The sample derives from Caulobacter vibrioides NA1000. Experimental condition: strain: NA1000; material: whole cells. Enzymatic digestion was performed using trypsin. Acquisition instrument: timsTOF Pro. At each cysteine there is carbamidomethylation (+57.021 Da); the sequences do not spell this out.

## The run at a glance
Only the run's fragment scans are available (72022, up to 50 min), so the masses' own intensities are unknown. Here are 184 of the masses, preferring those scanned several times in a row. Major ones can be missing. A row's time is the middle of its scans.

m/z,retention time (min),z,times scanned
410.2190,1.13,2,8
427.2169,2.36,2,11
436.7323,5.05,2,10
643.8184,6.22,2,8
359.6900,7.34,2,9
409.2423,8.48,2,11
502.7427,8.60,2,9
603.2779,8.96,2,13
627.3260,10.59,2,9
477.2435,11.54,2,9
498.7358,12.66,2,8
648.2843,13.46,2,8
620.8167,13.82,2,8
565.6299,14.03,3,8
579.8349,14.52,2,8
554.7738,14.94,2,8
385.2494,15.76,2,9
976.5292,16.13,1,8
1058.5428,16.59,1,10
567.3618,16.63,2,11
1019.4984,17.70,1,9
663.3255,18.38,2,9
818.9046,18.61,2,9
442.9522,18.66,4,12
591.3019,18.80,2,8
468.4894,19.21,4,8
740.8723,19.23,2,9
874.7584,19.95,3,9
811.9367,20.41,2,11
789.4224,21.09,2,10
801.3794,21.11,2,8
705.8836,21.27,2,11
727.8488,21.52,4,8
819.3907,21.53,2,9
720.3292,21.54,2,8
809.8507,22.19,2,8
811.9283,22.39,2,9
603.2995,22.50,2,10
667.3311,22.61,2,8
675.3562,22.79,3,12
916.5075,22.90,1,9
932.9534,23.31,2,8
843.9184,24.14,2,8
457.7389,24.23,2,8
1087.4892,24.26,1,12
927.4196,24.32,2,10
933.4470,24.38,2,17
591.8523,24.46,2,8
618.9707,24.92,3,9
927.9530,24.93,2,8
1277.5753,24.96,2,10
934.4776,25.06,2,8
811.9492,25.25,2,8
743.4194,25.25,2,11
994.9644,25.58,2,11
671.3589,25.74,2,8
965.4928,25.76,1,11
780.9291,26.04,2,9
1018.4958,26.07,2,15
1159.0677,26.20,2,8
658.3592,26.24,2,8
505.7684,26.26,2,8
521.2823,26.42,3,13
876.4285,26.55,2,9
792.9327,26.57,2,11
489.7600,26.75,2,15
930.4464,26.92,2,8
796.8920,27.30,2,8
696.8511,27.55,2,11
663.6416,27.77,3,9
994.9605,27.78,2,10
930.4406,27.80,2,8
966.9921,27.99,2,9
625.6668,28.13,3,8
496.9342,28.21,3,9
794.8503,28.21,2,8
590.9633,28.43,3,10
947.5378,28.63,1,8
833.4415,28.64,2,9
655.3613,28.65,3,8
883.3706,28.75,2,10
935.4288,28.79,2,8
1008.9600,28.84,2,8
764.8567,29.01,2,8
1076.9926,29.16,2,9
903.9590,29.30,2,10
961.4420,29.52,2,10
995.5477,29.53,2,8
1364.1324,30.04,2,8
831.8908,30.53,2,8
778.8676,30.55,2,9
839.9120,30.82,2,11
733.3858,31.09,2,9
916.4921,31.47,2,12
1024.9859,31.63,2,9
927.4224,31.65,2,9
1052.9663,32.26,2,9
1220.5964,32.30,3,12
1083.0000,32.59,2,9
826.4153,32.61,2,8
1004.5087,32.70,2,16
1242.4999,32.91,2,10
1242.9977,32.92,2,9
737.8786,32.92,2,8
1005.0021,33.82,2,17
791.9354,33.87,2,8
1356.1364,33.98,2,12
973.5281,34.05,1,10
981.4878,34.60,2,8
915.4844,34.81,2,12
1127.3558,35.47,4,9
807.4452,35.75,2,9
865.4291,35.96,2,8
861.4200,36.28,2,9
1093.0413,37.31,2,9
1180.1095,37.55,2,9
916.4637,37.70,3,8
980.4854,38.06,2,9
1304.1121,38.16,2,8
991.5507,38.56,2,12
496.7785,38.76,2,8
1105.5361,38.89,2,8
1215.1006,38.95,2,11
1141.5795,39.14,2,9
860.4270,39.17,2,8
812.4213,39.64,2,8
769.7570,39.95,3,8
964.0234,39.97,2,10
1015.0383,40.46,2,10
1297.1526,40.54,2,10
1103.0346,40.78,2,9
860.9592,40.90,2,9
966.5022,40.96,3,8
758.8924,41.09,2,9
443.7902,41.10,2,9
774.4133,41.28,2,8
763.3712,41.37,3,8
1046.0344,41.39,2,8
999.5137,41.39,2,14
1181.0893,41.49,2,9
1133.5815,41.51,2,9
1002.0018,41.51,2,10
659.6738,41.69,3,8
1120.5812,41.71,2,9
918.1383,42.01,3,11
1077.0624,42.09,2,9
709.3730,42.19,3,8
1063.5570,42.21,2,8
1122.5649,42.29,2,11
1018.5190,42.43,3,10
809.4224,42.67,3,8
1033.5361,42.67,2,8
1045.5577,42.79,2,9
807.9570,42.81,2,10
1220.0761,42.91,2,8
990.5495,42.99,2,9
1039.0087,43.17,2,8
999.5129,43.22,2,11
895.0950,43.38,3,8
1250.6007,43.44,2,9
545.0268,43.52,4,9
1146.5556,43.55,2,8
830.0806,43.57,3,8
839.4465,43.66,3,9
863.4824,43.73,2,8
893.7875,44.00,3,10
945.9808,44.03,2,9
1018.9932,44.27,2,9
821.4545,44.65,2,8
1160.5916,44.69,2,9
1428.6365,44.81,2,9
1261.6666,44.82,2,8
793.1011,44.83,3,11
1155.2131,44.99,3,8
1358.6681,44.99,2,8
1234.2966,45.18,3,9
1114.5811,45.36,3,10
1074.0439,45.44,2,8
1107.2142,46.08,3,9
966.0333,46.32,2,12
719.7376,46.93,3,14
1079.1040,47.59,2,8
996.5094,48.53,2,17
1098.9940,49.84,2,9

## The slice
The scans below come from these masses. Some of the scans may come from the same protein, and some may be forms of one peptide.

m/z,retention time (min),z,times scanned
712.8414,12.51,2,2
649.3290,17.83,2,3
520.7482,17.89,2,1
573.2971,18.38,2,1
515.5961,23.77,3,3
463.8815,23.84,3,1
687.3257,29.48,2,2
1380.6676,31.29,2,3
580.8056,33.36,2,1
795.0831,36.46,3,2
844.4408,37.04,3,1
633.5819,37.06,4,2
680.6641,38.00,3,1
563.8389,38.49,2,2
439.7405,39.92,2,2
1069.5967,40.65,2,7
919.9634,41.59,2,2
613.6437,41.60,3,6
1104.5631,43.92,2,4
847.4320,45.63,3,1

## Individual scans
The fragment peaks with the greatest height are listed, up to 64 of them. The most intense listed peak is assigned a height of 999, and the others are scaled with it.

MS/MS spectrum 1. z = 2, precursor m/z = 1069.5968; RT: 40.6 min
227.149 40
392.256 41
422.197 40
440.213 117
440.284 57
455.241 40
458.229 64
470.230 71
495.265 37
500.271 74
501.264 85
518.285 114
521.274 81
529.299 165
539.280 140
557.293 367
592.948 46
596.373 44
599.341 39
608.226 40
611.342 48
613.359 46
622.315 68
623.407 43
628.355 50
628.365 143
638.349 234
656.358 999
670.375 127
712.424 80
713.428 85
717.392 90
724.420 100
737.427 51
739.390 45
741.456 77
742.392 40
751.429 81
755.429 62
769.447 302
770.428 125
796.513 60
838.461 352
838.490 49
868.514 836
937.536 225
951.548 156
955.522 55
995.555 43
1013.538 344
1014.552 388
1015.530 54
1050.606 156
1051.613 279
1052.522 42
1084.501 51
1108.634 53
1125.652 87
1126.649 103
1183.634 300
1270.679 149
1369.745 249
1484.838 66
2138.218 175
Suggested sequence: GVATEVVIVSIGPAQAQETIR (high, 90%)
Fragment assignments: b5-H2O = 440.213, b5 = 458.229, y4-NH3 = 501.264, a6 = 529.299, b6-H2O = 539.280, b6 = 557.293, a7 = 628.365, b7-H2O = 638.349, b7 = 656.358, y6 = 717.392, a8 = 741.456, b8-H2O = 751.429, b8 = 769.447, b9 = 868.514, b10-H2O = 937.536, y9 = 1013.538, b12 = 1125.652, b12 isotope = 1126.649, y11 = 1183.634, y12 = 1270.679, y13 = 1369.745

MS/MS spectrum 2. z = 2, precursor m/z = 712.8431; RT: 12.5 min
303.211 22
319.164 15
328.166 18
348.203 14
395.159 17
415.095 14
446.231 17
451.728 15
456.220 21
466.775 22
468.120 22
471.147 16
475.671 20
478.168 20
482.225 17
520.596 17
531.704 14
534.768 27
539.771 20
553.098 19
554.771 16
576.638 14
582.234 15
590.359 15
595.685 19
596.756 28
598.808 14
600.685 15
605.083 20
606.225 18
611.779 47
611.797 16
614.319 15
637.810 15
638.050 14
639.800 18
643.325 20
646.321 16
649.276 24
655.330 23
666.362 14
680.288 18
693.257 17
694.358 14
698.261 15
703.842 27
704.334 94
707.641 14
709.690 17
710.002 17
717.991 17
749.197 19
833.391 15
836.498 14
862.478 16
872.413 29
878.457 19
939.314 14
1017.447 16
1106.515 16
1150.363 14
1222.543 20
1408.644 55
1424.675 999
Suggested sequence: DDEDKRLPHDGK (high, 90%)
Fragment assignments: y3 = 319.164, y4 = 456.220, y8-H2O++ = 466.775, b11++ = 639.800, y11-H2O++ = 646.321, y11++ = 655.330, y6 = 666.362, p-H2O++ = 703.842, p-NH3++ = 704.334, b7 = 872.413, b9 = 1106.515, p = 1424.675

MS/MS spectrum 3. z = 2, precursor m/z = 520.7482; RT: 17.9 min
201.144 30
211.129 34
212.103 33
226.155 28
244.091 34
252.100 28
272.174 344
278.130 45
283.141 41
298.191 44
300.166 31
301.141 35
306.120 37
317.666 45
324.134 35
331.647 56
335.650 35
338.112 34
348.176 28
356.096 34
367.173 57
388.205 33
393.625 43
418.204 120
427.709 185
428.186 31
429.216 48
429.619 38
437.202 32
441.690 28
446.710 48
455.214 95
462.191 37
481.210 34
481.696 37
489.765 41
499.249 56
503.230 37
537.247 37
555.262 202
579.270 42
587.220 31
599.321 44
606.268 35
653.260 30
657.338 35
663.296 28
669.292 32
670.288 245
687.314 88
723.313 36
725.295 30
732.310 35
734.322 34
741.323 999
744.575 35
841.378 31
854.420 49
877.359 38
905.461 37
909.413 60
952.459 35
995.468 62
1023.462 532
Suggested sequence: WIADHAGDR (very high, 99%)
Fragment assignments: AGD internal = 244.091, a2 = 272.174, b2 = 300.166, y6++ = 335.650, b7-H2O++ = 367.173, y4 = 418.204, y8++ = 427.709, y5-H2O = 537.247, y5 = 555.262, y6-NH3 = 653.260, y6 = 670.288, y7-H2O = 723.313, y7 = 741.323, y8 = 854.420

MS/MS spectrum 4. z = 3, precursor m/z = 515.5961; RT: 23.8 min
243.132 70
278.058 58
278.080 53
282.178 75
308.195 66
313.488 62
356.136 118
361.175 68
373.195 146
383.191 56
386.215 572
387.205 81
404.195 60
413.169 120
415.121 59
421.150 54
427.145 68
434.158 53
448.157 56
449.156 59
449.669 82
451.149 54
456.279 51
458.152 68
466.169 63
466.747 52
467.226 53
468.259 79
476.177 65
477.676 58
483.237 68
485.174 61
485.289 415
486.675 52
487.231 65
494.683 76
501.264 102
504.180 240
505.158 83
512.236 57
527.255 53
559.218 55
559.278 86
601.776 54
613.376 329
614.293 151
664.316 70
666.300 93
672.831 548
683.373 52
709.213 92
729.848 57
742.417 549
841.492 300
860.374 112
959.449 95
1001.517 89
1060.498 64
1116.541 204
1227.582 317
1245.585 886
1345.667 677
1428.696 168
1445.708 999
Suggested sequence: VTVEDCVEKVPNR (very high, 99%)
Fragment assignments: b3-H2O = 282.178, y3 = 386.215, VEKV internal = 456.279, y4-NH3 = 468.259, y4 = 485.289, y8++ = 501.264, y5 = 613.376, y10-H2O++ = 614.293, y11-NH3++ = 664.316, y11++ = 672.831, y6 = 742.417, y7 = 841.492, y8 = 1001.517, b9 = 1060.498, y9 = 1116.541, y10-H2O = 1227.582, y10 = 1245.585, y12-NH3 = 1428.696, y12 = 1445.708

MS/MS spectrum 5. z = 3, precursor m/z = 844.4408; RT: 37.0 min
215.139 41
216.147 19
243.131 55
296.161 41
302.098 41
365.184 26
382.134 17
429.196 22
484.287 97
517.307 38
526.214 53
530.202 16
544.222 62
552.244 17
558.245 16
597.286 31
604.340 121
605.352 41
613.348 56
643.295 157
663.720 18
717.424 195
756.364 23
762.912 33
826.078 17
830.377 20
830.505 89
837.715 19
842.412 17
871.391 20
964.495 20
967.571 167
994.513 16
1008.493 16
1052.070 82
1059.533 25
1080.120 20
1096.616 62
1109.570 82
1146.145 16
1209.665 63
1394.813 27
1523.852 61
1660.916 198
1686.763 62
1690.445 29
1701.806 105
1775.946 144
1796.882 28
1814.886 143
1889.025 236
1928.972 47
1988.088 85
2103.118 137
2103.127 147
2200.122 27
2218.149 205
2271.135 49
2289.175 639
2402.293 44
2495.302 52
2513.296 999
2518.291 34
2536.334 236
Suggested sequence: EIADDVIDHEGLKEHLISTLQR (very high, 99%)
Fragment assignments: a2 = 215.139, b2 = 243.131, b3-H2O = 296.161, ADD internal = 302.098, DHE internal = 382.134, b4 = 429.196, y8++ = 484.287, y4 = 517.307, b5-H2O = 526.214, b5 = 544.222, y5 = 604.340, b6 = 643.295, y6 = 717.424, b7 = 756.364, y7 = 830.505, b15-H2O++ = 842.412, b8 = 871.391, b17++ = 964.495, y8 = 967.571, y18++ = 1052.070, y9 = 1096.616, y19++ = 1109.570, y12 = 1394.813, y13 = 1523.852, y14 = 1660.916, b15 = 1701.806, y15 = 1775.946, b16-H2O = 1796.882, b16 = 1814.886, y16 = 1889.025, y17 = 1988.088, y18 = 2103.118, y19-H2O = 2200.122, y19 = 2218.149, y20-H2O = 2271.135, y20 = 2289.175, y21 = 2402.293

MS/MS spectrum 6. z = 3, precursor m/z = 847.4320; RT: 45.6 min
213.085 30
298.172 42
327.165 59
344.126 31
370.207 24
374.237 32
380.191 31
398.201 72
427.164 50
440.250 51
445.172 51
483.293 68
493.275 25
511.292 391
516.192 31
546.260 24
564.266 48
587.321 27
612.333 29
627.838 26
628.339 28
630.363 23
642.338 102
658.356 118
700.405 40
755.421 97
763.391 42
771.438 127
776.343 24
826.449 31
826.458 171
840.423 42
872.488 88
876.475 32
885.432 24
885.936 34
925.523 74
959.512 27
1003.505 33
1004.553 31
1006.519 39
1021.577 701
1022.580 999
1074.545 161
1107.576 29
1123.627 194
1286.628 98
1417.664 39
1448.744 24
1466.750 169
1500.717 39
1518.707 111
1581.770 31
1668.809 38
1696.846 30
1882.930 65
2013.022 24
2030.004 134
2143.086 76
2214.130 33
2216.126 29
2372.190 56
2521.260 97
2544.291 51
Suggested sequence: APGTAIFLTSDPDMTPVALMHNLK (very high, 99%)
Fragment assignments: DP internal = 213.085, b4 = 327.165, PDM internal = 344.126, a5 = 370.207, y3 = 374.237, b5-H2O = 380.191, b5 = 398.201, PGTAI internal = 440.250, PDMT internal = 445.172, a6 = 483.293, b6-H2O = 493.275, b6 = 511.292, PGTAIF internal = 587.321, y11++ = 627.838, y11++ isotope = 628.339, a7 = 630.363, y5 = 642.338, b7 = 658.356, y6 = 755.421, b8 = 771.438, y7 = 826.458, b9 = 872.488, y16++ = 885.432, y16++ isotope = 885.936, y8 = 925.523, b10 = 959.512, y9 = 1022.580, b11 = 1074.545, y20++ = 1107.576, y10 = 1123.627, b13 = 1286.628, b14 = 1417.664, y13-H2O = 1448.744, y13 = 1466.750, b15-H2O = 1500.717, b15 = 1518.707, y14 = 1581.770, y15 = 1668.809, y17 = 1882.930, b20 = 2030.004, y19 = 2143.086, y20 = 2214.130, y22 = 2372.190

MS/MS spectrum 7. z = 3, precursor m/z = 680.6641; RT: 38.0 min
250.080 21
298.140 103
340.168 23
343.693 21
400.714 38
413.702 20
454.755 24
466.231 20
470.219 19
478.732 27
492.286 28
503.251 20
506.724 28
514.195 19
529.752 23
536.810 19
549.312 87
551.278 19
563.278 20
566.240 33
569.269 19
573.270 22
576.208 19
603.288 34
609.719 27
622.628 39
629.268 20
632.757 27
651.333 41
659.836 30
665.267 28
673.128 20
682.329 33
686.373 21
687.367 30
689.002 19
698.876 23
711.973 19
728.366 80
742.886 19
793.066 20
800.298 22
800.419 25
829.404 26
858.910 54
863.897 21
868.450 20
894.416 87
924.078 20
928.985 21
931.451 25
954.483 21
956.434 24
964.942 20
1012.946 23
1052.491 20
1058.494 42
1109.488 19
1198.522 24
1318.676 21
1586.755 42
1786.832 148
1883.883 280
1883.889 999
Suggested sequence: GVPAEMHIFEEGGHGFGLR (very high, 99%)
Fragment assignments: PAE internal = 298.140, y6++ = 343.693, y8++ = 400.714, y4 = 492.286, y10++ = 529.752, y5 = 549.312, PAEMH internal = 566.240, y11++ = 603.288, y12++ = 659.836, y6 = 686.373, y13++ = 728.366, y8 = 800.419, y10 = 1058.494, y12 = 1318.676, y14 = 1586.755, y16 = 1786.832, y17 = 1883.883

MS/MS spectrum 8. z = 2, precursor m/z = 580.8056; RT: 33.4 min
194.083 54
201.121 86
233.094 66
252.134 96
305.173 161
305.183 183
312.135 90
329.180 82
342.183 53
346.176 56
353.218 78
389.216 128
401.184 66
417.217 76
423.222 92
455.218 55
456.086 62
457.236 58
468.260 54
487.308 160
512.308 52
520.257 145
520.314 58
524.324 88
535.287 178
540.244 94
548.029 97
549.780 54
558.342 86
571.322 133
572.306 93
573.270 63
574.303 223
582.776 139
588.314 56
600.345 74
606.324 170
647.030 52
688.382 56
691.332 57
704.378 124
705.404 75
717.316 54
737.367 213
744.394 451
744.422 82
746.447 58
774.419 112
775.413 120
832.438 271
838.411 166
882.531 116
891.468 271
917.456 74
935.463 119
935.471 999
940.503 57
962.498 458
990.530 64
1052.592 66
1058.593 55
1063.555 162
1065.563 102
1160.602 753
Suggested sequence: GISAGAALMVDR (high, 90%)
Fragment assignments: b4 = 329.180, y3 = 389.216, b6 = 457.236, y4 = 520.257, p-NH3++ = 572.306, y6 = 704.378, y7 = 775.413, y8 = 832.438

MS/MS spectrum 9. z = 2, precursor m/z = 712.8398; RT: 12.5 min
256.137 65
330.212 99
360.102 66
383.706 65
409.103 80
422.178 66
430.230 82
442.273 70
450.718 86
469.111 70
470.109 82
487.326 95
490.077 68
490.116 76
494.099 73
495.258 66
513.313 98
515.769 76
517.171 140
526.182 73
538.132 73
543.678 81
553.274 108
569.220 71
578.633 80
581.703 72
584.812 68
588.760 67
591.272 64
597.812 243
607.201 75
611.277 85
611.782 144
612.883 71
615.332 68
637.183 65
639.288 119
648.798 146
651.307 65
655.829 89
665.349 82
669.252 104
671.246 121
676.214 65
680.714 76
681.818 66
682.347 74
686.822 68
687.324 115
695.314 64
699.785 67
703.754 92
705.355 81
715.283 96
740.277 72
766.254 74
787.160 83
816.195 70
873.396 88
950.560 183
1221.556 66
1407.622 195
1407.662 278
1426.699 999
Suggested sequence: DDEDKRLPHDGK (high, 90%)
Fragment assignments: b3 = 360.102, y5 = 553.274, y10++ = 597.812, b10++ = 611.277, y8 = 950.560, b10 = 1221.556

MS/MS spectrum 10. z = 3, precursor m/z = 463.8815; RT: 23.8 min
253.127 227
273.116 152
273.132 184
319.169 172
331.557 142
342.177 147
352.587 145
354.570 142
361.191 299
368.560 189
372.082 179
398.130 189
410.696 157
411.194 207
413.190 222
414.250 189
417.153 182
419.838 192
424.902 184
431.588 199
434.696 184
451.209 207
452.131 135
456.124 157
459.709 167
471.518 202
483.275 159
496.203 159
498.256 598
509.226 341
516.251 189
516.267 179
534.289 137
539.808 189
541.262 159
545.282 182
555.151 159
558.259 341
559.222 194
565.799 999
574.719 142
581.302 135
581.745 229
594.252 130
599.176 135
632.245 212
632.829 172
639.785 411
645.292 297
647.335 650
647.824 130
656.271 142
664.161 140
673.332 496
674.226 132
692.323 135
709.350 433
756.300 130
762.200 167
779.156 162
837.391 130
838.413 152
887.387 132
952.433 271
Suggested sequence: LPYDQQM[+15.9949]HWR (high, 90%)
Fragment assignments: y2 = 361.191, y6++ = 451.209, y3 = 498.256, y8-NH3++ = 581.745, y4 = 645.292, y5-CH4SO = 709.350, y7-CH4SO = 952.433

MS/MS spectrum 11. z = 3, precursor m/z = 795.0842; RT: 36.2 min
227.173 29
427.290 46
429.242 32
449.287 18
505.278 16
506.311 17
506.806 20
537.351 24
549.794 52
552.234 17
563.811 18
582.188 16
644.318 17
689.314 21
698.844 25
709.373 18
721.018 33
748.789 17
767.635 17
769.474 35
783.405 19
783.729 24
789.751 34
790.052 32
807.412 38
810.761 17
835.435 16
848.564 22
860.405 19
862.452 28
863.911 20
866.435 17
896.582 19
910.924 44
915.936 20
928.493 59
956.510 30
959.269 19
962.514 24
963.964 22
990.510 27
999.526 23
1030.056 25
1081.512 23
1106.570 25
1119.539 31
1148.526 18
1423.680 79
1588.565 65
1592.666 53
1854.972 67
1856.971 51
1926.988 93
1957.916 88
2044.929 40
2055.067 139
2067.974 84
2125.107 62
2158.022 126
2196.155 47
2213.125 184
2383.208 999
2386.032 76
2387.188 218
Suggested sequence: GISAGAALMVDRDN[+0.9840]DKNPVVALR (very low, 35%)
Fragment assignments: y9++ = 506.311, y10++ = 563.811, y20+++ = 709.373, y8 = 896.582, y16++ = 928.493, y18-H2O++ = 990.510, y18++ = 999.526, y17 = 1926.988, y19 = 2055.067, y21 = 2213.125

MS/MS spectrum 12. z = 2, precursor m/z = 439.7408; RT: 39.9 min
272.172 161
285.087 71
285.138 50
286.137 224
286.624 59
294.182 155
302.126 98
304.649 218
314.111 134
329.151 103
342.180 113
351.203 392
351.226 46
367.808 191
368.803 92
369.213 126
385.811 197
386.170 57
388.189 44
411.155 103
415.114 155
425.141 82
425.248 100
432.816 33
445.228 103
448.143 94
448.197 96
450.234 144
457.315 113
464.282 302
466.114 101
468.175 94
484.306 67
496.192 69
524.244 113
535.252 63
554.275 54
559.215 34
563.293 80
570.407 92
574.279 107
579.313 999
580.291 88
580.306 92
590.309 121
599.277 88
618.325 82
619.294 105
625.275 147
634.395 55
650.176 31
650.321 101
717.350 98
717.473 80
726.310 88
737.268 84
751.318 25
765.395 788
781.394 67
Suggested sequence: unknown

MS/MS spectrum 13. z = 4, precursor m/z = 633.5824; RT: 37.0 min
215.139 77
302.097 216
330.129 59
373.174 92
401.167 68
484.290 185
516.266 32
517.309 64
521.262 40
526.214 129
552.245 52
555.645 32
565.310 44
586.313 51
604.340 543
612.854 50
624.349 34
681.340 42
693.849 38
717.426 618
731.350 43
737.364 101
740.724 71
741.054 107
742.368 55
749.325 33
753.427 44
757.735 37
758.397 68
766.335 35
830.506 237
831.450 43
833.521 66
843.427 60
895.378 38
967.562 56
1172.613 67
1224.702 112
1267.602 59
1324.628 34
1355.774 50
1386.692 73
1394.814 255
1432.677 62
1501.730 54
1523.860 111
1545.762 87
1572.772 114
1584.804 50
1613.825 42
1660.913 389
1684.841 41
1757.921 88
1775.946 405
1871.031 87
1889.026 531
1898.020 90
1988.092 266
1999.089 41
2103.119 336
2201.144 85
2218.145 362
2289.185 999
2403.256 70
Same neutral mass as scan 5, in a different charge state and at about the same time. Recurring here: scan 5's y13, y14, y15, y16, y17, y18, y19 and y20.
Suggested sequence: EIADDVIDHEGLKEHLISTLQR (very high, 99%)
Fragment assignments: a2 = 215.139, ADD internal = 302.097, DDV internal = 330.129, ADDV internal = 401.167, y8++ = 484.290, y4 = 517.309, b5-H2O = 526.214, y5 = 604.340, y10++ = 612.854, y6 = 717.426, y13-H2O++ = 753.427, y7 = 830.506, y8 = 967.562, y10 = 1224.702, y12 = 1394.814, y13 = 1523.860, y14 = 1660.913, y15-H2O = 1757.921, y15 = 1775.946, y16-H2O = 1871.031, y16 = 1889.026, y17 = 1988.092, y18 = 2103.119, y19-NH3 = 2201.144, y19 = 2218.145, y20 = 2289.185

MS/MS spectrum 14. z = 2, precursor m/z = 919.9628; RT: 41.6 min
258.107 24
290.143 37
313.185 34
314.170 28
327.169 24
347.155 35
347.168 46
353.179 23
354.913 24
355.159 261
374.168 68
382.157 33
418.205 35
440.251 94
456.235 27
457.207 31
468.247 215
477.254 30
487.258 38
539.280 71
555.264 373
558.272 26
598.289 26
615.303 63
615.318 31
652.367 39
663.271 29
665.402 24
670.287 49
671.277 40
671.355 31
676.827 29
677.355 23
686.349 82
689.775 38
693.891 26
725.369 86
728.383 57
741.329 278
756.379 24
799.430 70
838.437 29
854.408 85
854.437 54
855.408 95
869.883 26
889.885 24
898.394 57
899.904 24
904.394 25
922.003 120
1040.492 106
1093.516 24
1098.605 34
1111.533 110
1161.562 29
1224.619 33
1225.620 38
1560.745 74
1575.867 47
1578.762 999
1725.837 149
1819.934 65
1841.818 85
Relative to scan 3, this peptide measures about 798.43 Da heavier. Recurring here: that scan's y4, y5, y6, y7 and y8. Shifted by that mass: that scan's b2 to 1098.605 (b9 here).
Suggested sequence: LFPEQIAWIADHAGDR (very high, 99%)
Fragment assignments: EQ internal = 258.107, y2 = 290.143, QIA internal = 313.185, y3 = 347.168, PEQ internal = 355.159, FPE internal = 374.168, y4 = 418.205, PEQI internal = 468.247, b4 = 487.258, PEQIA internal = 539.280, y5 = 555.264, b5-NH3 = 598.289, b5 = 615.318, y6 = 670.287, y12++ = 676.827, y7 = 741.329, b7 = 799.430, y8 = 854.408, y9 = 1040.492, y10-H2O = 1093.516, b9 = 1098.605, y10 = 1111.533, y11 = 1224.619, y11 isotope = 1225.620, y14-H2O = 1560.745, y14 = 1578.762, y15 = 1725.837

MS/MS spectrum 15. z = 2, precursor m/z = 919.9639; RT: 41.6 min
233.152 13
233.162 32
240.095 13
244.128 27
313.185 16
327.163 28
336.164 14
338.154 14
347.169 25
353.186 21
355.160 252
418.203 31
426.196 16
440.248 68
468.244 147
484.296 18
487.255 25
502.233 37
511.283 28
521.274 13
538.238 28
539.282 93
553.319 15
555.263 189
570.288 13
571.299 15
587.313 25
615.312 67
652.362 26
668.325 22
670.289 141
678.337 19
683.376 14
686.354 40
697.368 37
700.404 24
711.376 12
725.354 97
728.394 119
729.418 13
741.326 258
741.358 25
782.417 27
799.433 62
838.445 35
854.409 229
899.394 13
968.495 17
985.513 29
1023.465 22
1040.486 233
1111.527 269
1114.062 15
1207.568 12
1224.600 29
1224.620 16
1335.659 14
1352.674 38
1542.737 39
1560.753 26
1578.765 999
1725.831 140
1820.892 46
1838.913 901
The same precursor as scan 14 and at about the same time. Shared peaks include that scan's y6, y7, y8, y9, y10, y11, y14 and y15.
Suggested sequence: LFPEQIAWIADHAGDR (very high, 99%)
Fragment assignments: a2 = 233.162, QIA internal = 313.185, y3 = 347.169, PEQ internal = 355.160, y4 = 418.203, PEQI internal = 468.244, b4 = 487.255, y5-NH3 = 538.238, PEQIA internal = 539.282, y5 = 555.263, b5 = 615.312, y12-NH3++ = 668.325, y6 = 670.289, a6 = 700.404, b6 = 728.394, y7 = 741.326, y13++ = 741.358, b7 = 799.433, y8 = 854.409, b8-NH3 = 968.495, b8 = 985.513, y9-NH3 = 1023.465, y9 = 1040.486, y10 = 1111.527, y11 = 1224.620, y12 = 1352.674, y14-H2O = 1560.753, y14 = 1578.765, y15 = 1725.831, p = 1838.913

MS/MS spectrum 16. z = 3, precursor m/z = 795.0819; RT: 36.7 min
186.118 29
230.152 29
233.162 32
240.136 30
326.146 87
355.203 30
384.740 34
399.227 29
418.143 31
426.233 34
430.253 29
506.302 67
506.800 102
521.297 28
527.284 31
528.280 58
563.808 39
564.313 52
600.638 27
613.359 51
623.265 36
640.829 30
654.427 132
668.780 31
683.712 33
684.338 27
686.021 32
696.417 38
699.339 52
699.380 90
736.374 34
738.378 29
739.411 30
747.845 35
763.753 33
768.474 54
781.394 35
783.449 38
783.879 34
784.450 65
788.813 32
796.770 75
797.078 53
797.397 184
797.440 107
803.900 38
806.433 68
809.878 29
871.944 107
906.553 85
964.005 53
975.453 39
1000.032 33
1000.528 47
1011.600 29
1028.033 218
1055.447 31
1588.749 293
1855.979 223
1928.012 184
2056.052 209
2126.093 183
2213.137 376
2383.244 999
Suggested sequence: GISAGAALMVDRDN[+0.9840]DKNPVVALR (very high, 98%)
Fragment assignments: a3 = 230.152, b3-H2O = 240.136, y7++ = 384.740, y9++ = 506.302, b7 = 528.280, y10++ = 563.808, y10++ isotope = 564.313, y6 = 654.427, y12++ = 699.380, y7 = 768.474, y14++ = 806.433, y15++ = 871.944, y17++ = 964.005, y9 = 1011.600, y19++ = 1028.033, y16 = 1855.979, y20 = 2126.093, y21 = 2213.137, p = 2383.244

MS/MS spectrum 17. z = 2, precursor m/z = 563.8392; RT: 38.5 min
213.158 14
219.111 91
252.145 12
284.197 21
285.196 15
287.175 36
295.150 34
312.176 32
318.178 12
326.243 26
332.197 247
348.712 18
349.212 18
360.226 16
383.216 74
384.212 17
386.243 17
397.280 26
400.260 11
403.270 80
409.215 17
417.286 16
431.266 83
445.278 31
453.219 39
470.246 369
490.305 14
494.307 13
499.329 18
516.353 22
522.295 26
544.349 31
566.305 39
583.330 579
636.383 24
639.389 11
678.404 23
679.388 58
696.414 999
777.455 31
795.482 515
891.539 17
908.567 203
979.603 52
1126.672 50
Suggested sequence: FALVLLSAHR (very high, 99%)
Fragment assignments: LV internal = 213.158, b2 = 219.111, ALV internal = 284.197, y2-NH3 = 295.150, y2 = 312.176, LVL internal = 326.243, b3 = 332.197, y6++ = 348.712, y3 = 383.216, ALVL internal = 397.280, a4 = 403.270, b4 = 431.266, y4-NH3 = 453.219, y4 = 470.246, y9++ = 490.305, a5 = 516.353, b5 = 544.349, y5-NH3 = 566.305, y5 = 583.330, y6-H2O = 678.404, y6-NH3 = 679.388, y6 = 696.414, y7 = 795.482, y8-NH3 = 891.539, y8 = 908.567, y9 = 979.603, p = 1126.672

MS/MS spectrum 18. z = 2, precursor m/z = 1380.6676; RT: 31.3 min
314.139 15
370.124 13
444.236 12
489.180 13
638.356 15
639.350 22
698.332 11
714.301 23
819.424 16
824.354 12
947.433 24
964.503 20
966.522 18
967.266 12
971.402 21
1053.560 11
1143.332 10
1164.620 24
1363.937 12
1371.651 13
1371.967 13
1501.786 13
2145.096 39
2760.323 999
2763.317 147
Suggested sequence: EEETQPAGEPVAASEAISPQTPPPEAK (low, 60%)
Fragment assignments: b3-H2O = 370.124, b4 = 489.180, y6 = 638.356, b6 = 714.301, b8-H2O = 824.354, y9 = 964.503, b9 = 971.402, y11 = 1164.620, p-H2O++ = 1371.651, p = 2760.323

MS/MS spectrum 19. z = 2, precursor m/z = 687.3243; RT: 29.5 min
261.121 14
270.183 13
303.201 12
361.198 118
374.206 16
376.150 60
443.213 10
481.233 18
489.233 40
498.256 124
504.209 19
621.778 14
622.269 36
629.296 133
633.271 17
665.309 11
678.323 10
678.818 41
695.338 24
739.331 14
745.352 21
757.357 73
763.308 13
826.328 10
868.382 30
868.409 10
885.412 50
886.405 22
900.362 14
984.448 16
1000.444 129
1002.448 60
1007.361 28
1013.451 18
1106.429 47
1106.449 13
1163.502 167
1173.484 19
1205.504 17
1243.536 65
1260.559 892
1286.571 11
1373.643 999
Against scan 10, the neutral mass is about 15.99 Da lighter. Shared peaks include that scan's y2 and y3. Shifted by that mass, divided by the ion's charge: that scan's y4 to 629.296, y6++ to 443.213.
Suggested sequence: LPYDQQMHWR (very high, 99%)
Fragment assignments: PY internal = 261.121, y2 = 361.198, b3 = 374.206, PYD internal = 376.150, y6++ = 443.213, y3-NH3 = 481.233, b4 = 489.233, y3 = 498.256, PYDQ internal = 504.209, y9-H2O++ = 621.778, y9-NH3++ = 622.269, y4 = 629.296, p-H2O++ = 678.323, b6 = 745.352, y5 = 757.357, PYDQQM internal = 763.308, y6-NH3 = 868.382, y6 = 885.412, y7 = 1000.444, b8 = 1013.451, y8 = 1163.502, y9-NH3 = 1243.536, y9 = 1260.559, p = 1373.643

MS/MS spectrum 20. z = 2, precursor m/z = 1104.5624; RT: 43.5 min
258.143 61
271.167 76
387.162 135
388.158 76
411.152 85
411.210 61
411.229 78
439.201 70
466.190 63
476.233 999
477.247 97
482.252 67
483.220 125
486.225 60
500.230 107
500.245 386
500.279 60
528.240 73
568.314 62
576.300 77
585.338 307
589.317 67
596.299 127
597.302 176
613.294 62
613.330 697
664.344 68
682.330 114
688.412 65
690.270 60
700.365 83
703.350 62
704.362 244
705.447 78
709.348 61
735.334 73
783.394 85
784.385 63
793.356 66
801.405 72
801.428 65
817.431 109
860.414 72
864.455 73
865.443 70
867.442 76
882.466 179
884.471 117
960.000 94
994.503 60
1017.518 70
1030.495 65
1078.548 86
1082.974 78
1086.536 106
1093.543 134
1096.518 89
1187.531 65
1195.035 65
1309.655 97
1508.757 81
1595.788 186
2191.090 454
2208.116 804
Suggested sequence: none found
Some peaks fit a peptide that may have been co-isolated: NASNLISTVTNNYINIAEQK, charge 2, m/z 1104.07; its peaks: b4 = 387.162, b5 = 500.245, b6 = 613.330, b7 = 700.365, b8 = 801.405

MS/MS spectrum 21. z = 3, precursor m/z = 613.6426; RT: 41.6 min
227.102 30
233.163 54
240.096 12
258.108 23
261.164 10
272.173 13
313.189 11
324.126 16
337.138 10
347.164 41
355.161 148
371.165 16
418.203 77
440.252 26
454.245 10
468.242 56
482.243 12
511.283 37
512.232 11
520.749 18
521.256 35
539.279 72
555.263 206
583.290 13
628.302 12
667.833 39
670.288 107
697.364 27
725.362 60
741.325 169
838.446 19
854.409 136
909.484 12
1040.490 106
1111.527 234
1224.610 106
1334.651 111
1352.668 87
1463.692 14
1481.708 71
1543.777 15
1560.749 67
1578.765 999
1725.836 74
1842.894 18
Same neutral mass as scan 14, in a different charge state and at about the same time. Recurring here: that scan's y6, y7, y8, y9, y10, y11, y14 and y15.
Suggested sequence: LFPEQIAWIADHAGDR (very high, 99%)
Fragment assignments: PE internal = 227.102, a2 = 233.163, EQ-H2O internal = 240.096, EQ internal = 258.108, QIA internal = 313.189, y3 = 347.164, PEQ internal = 355.161, y7++ = 371.165, y4 = 418.203, PEQI internal = 468.242, y9-NH3++ = 512.232, y9++ = 520.749, PEQIA internal = 539.279, y5 = 555.263, y12-H2O++ = 667.833, y6 = 670.288, PEQIAW internal = 725.362, y7 = 741.325, y8 = 854.409, y9 = 1040.490, y10 = 1111.527, y11 = 1224.610, y12-H2O = 1334.651, y12 = 1352.668, y13-H2O = 1463.692, y13 = 1481.708, y14-H2O = 1560.749, y14 = 1578.765, y15 = 1725.836

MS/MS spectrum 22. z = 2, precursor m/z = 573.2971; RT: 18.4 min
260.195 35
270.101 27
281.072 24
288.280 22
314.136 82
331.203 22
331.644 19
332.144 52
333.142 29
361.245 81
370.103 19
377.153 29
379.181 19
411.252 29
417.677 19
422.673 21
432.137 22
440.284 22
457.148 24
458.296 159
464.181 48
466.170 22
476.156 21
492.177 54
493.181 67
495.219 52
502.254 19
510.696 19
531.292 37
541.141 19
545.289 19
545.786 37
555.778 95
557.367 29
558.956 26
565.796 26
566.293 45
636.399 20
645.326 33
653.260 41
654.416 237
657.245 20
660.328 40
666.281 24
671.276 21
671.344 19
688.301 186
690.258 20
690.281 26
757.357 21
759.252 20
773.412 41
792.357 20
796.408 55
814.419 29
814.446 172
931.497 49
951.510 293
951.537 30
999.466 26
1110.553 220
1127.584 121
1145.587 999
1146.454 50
Suggested sequence: GHHCPVPTLK (very high, 99%)
Fragment assignments: y2 = 260.195, b3-H2O = 314.136, b3 = 332.144, y3 = 361.245, y4-H2O = 440.284, y4 = 458.296, a4 = 464.181, b4 = 492.177, y5 = 557.367, y6-H2O = 636.399, y6 = 654.416, b6 = 688.301, y7 = 814.446, y8 = 951.510, b9 = 999.466, p = 1145.587

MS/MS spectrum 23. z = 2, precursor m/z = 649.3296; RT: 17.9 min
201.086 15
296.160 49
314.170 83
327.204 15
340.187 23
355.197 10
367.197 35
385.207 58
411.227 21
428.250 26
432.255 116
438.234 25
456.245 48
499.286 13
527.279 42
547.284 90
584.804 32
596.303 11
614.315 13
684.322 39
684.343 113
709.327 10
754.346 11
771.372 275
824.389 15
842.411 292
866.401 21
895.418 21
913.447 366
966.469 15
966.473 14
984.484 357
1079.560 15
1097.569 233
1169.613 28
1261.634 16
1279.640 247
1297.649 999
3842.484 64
Suggested sequence: EALAAASHDGVTR (very high, 99%)
Fragment assignments: b2 = 201.086, b3-H2O = 296.160, b3 = 314.170, ALAA internal = 327.204, b4-H2O = 367.197, b4 = 385.207, a5 = 428.250, y4 = 432.255, b5-H2O = 438.234, b5 = 456.245, a6 = 499.286, b6 = 527.279, y5 = 547.284, y12++ = 584.804, b7-H2O = 596.303, b7 = 614.315, y6 = 684.343, y7-NH3 = 754.346, y7 = 771.372, y8-H2O = 824.389, y8 = 842.411, b9 = 866.401, y9 = 913.447, y10-H2O = 966.473, y10 = 984.484, y11-H2O = 1079.560, y11 = 1097.569, p = 1297.649

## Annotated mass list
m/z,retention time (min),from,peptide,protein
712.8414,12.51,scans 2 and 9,DDEDKRLPHDGK,3-methylmercaptopropionyl-CoA ligase (A0A0H3C895)
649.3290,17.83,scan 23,EALAAASHDGVTR,kup
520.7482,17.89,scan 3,WIADHAGDR,3-methylmercaptopropionyl-CoA ligase (A0A0H3C895)
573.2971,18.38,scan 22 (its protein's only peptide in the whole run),GHHCPVPTLK,SirA/YedF/YeeD family regulatory protein (A0A0H3J1M1) (rests on one peptide)
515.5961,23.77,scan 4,VTVEDCVEKVPNR,rpoZ
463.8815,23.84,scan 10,LPYDQQM[+15.9949]HWR,3-methylmercaptopropionyl-CoA ligase (A0A0H3C895)
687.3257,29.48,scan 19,LPYDQQMHWR,3-methylmercaptopropionyl-CoA ligase (A0A0H3C895)
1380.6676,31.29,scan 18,EEETQPAGEPVAASEAISPQTPPPEAK (uncertain),"3-methylmercaptopropionyl-CoA ligase (A0A0H3C895), if the peptide is right"
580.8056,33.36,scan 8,GISAGAALMVDR,rpoZ
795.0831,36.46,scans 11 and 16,GISAGAALMVDRDN[+0.9840]DKNPVVALR,rpoZ
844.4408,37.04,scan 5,EIADDVIDHEGLKEHLISTLQR,rpoZ
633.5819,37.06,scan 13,EIADDVIDHEGLKEHLISTLQR,rpoZ
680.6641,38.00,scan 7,GVPAEMHIFEEGGHGFGLR,"Endo-1,4-beta-xylanase (A0A0H3CBZ5)"
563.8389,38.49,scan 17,FALVLLSAHR,rpoZ
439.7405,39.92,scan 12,unassigned,-
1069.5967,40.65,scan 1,GVATEVVIVSIGPAQAQETIR,Electron transfer flavoprotein subunit beta (A0A0H3C4K0)
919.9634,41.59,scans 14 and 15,LFPEQIAWIADHAGDR,3-methylmercaptopropionyl-CoA ligase (A0A0H3C895)
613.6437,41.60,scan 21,LFPEQIAWIADHAGDR,3-methylmercaptopropionyl-CoA ligase (A0A0H3C895)
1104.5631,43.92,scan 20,unassigned,-
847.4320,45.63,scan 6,APGTAIFLTSDPDMTPVALMHNLK,kup

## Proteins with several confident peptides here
- Scans 2, 3, 9, 10, 14, 15, 19 and 21: 4 peptides of 3-methylmercaptopropionyl-CoA ligase (CCNA_00970, A0A0H3C895). These scans cover residues 98-113, 355-364 and 380-391 of its 1006 residues. Scan 18 may belong here too.
- Scans 4, 5, 8, 13, 16 and 17: 5 peptides of DNA-directed RNA polymerase subunit omega (rpoZ, B8H618). These scans cover residues 4-26 and 29-73 of its 119 residues. Scan 11 may belong here too.
- Scans 6 and 23: 2 peptides of Probable potassium transport system protein Kup (kup, B8GXM1). These scans cover residues 65-77 and 516-539 of its 665 residues.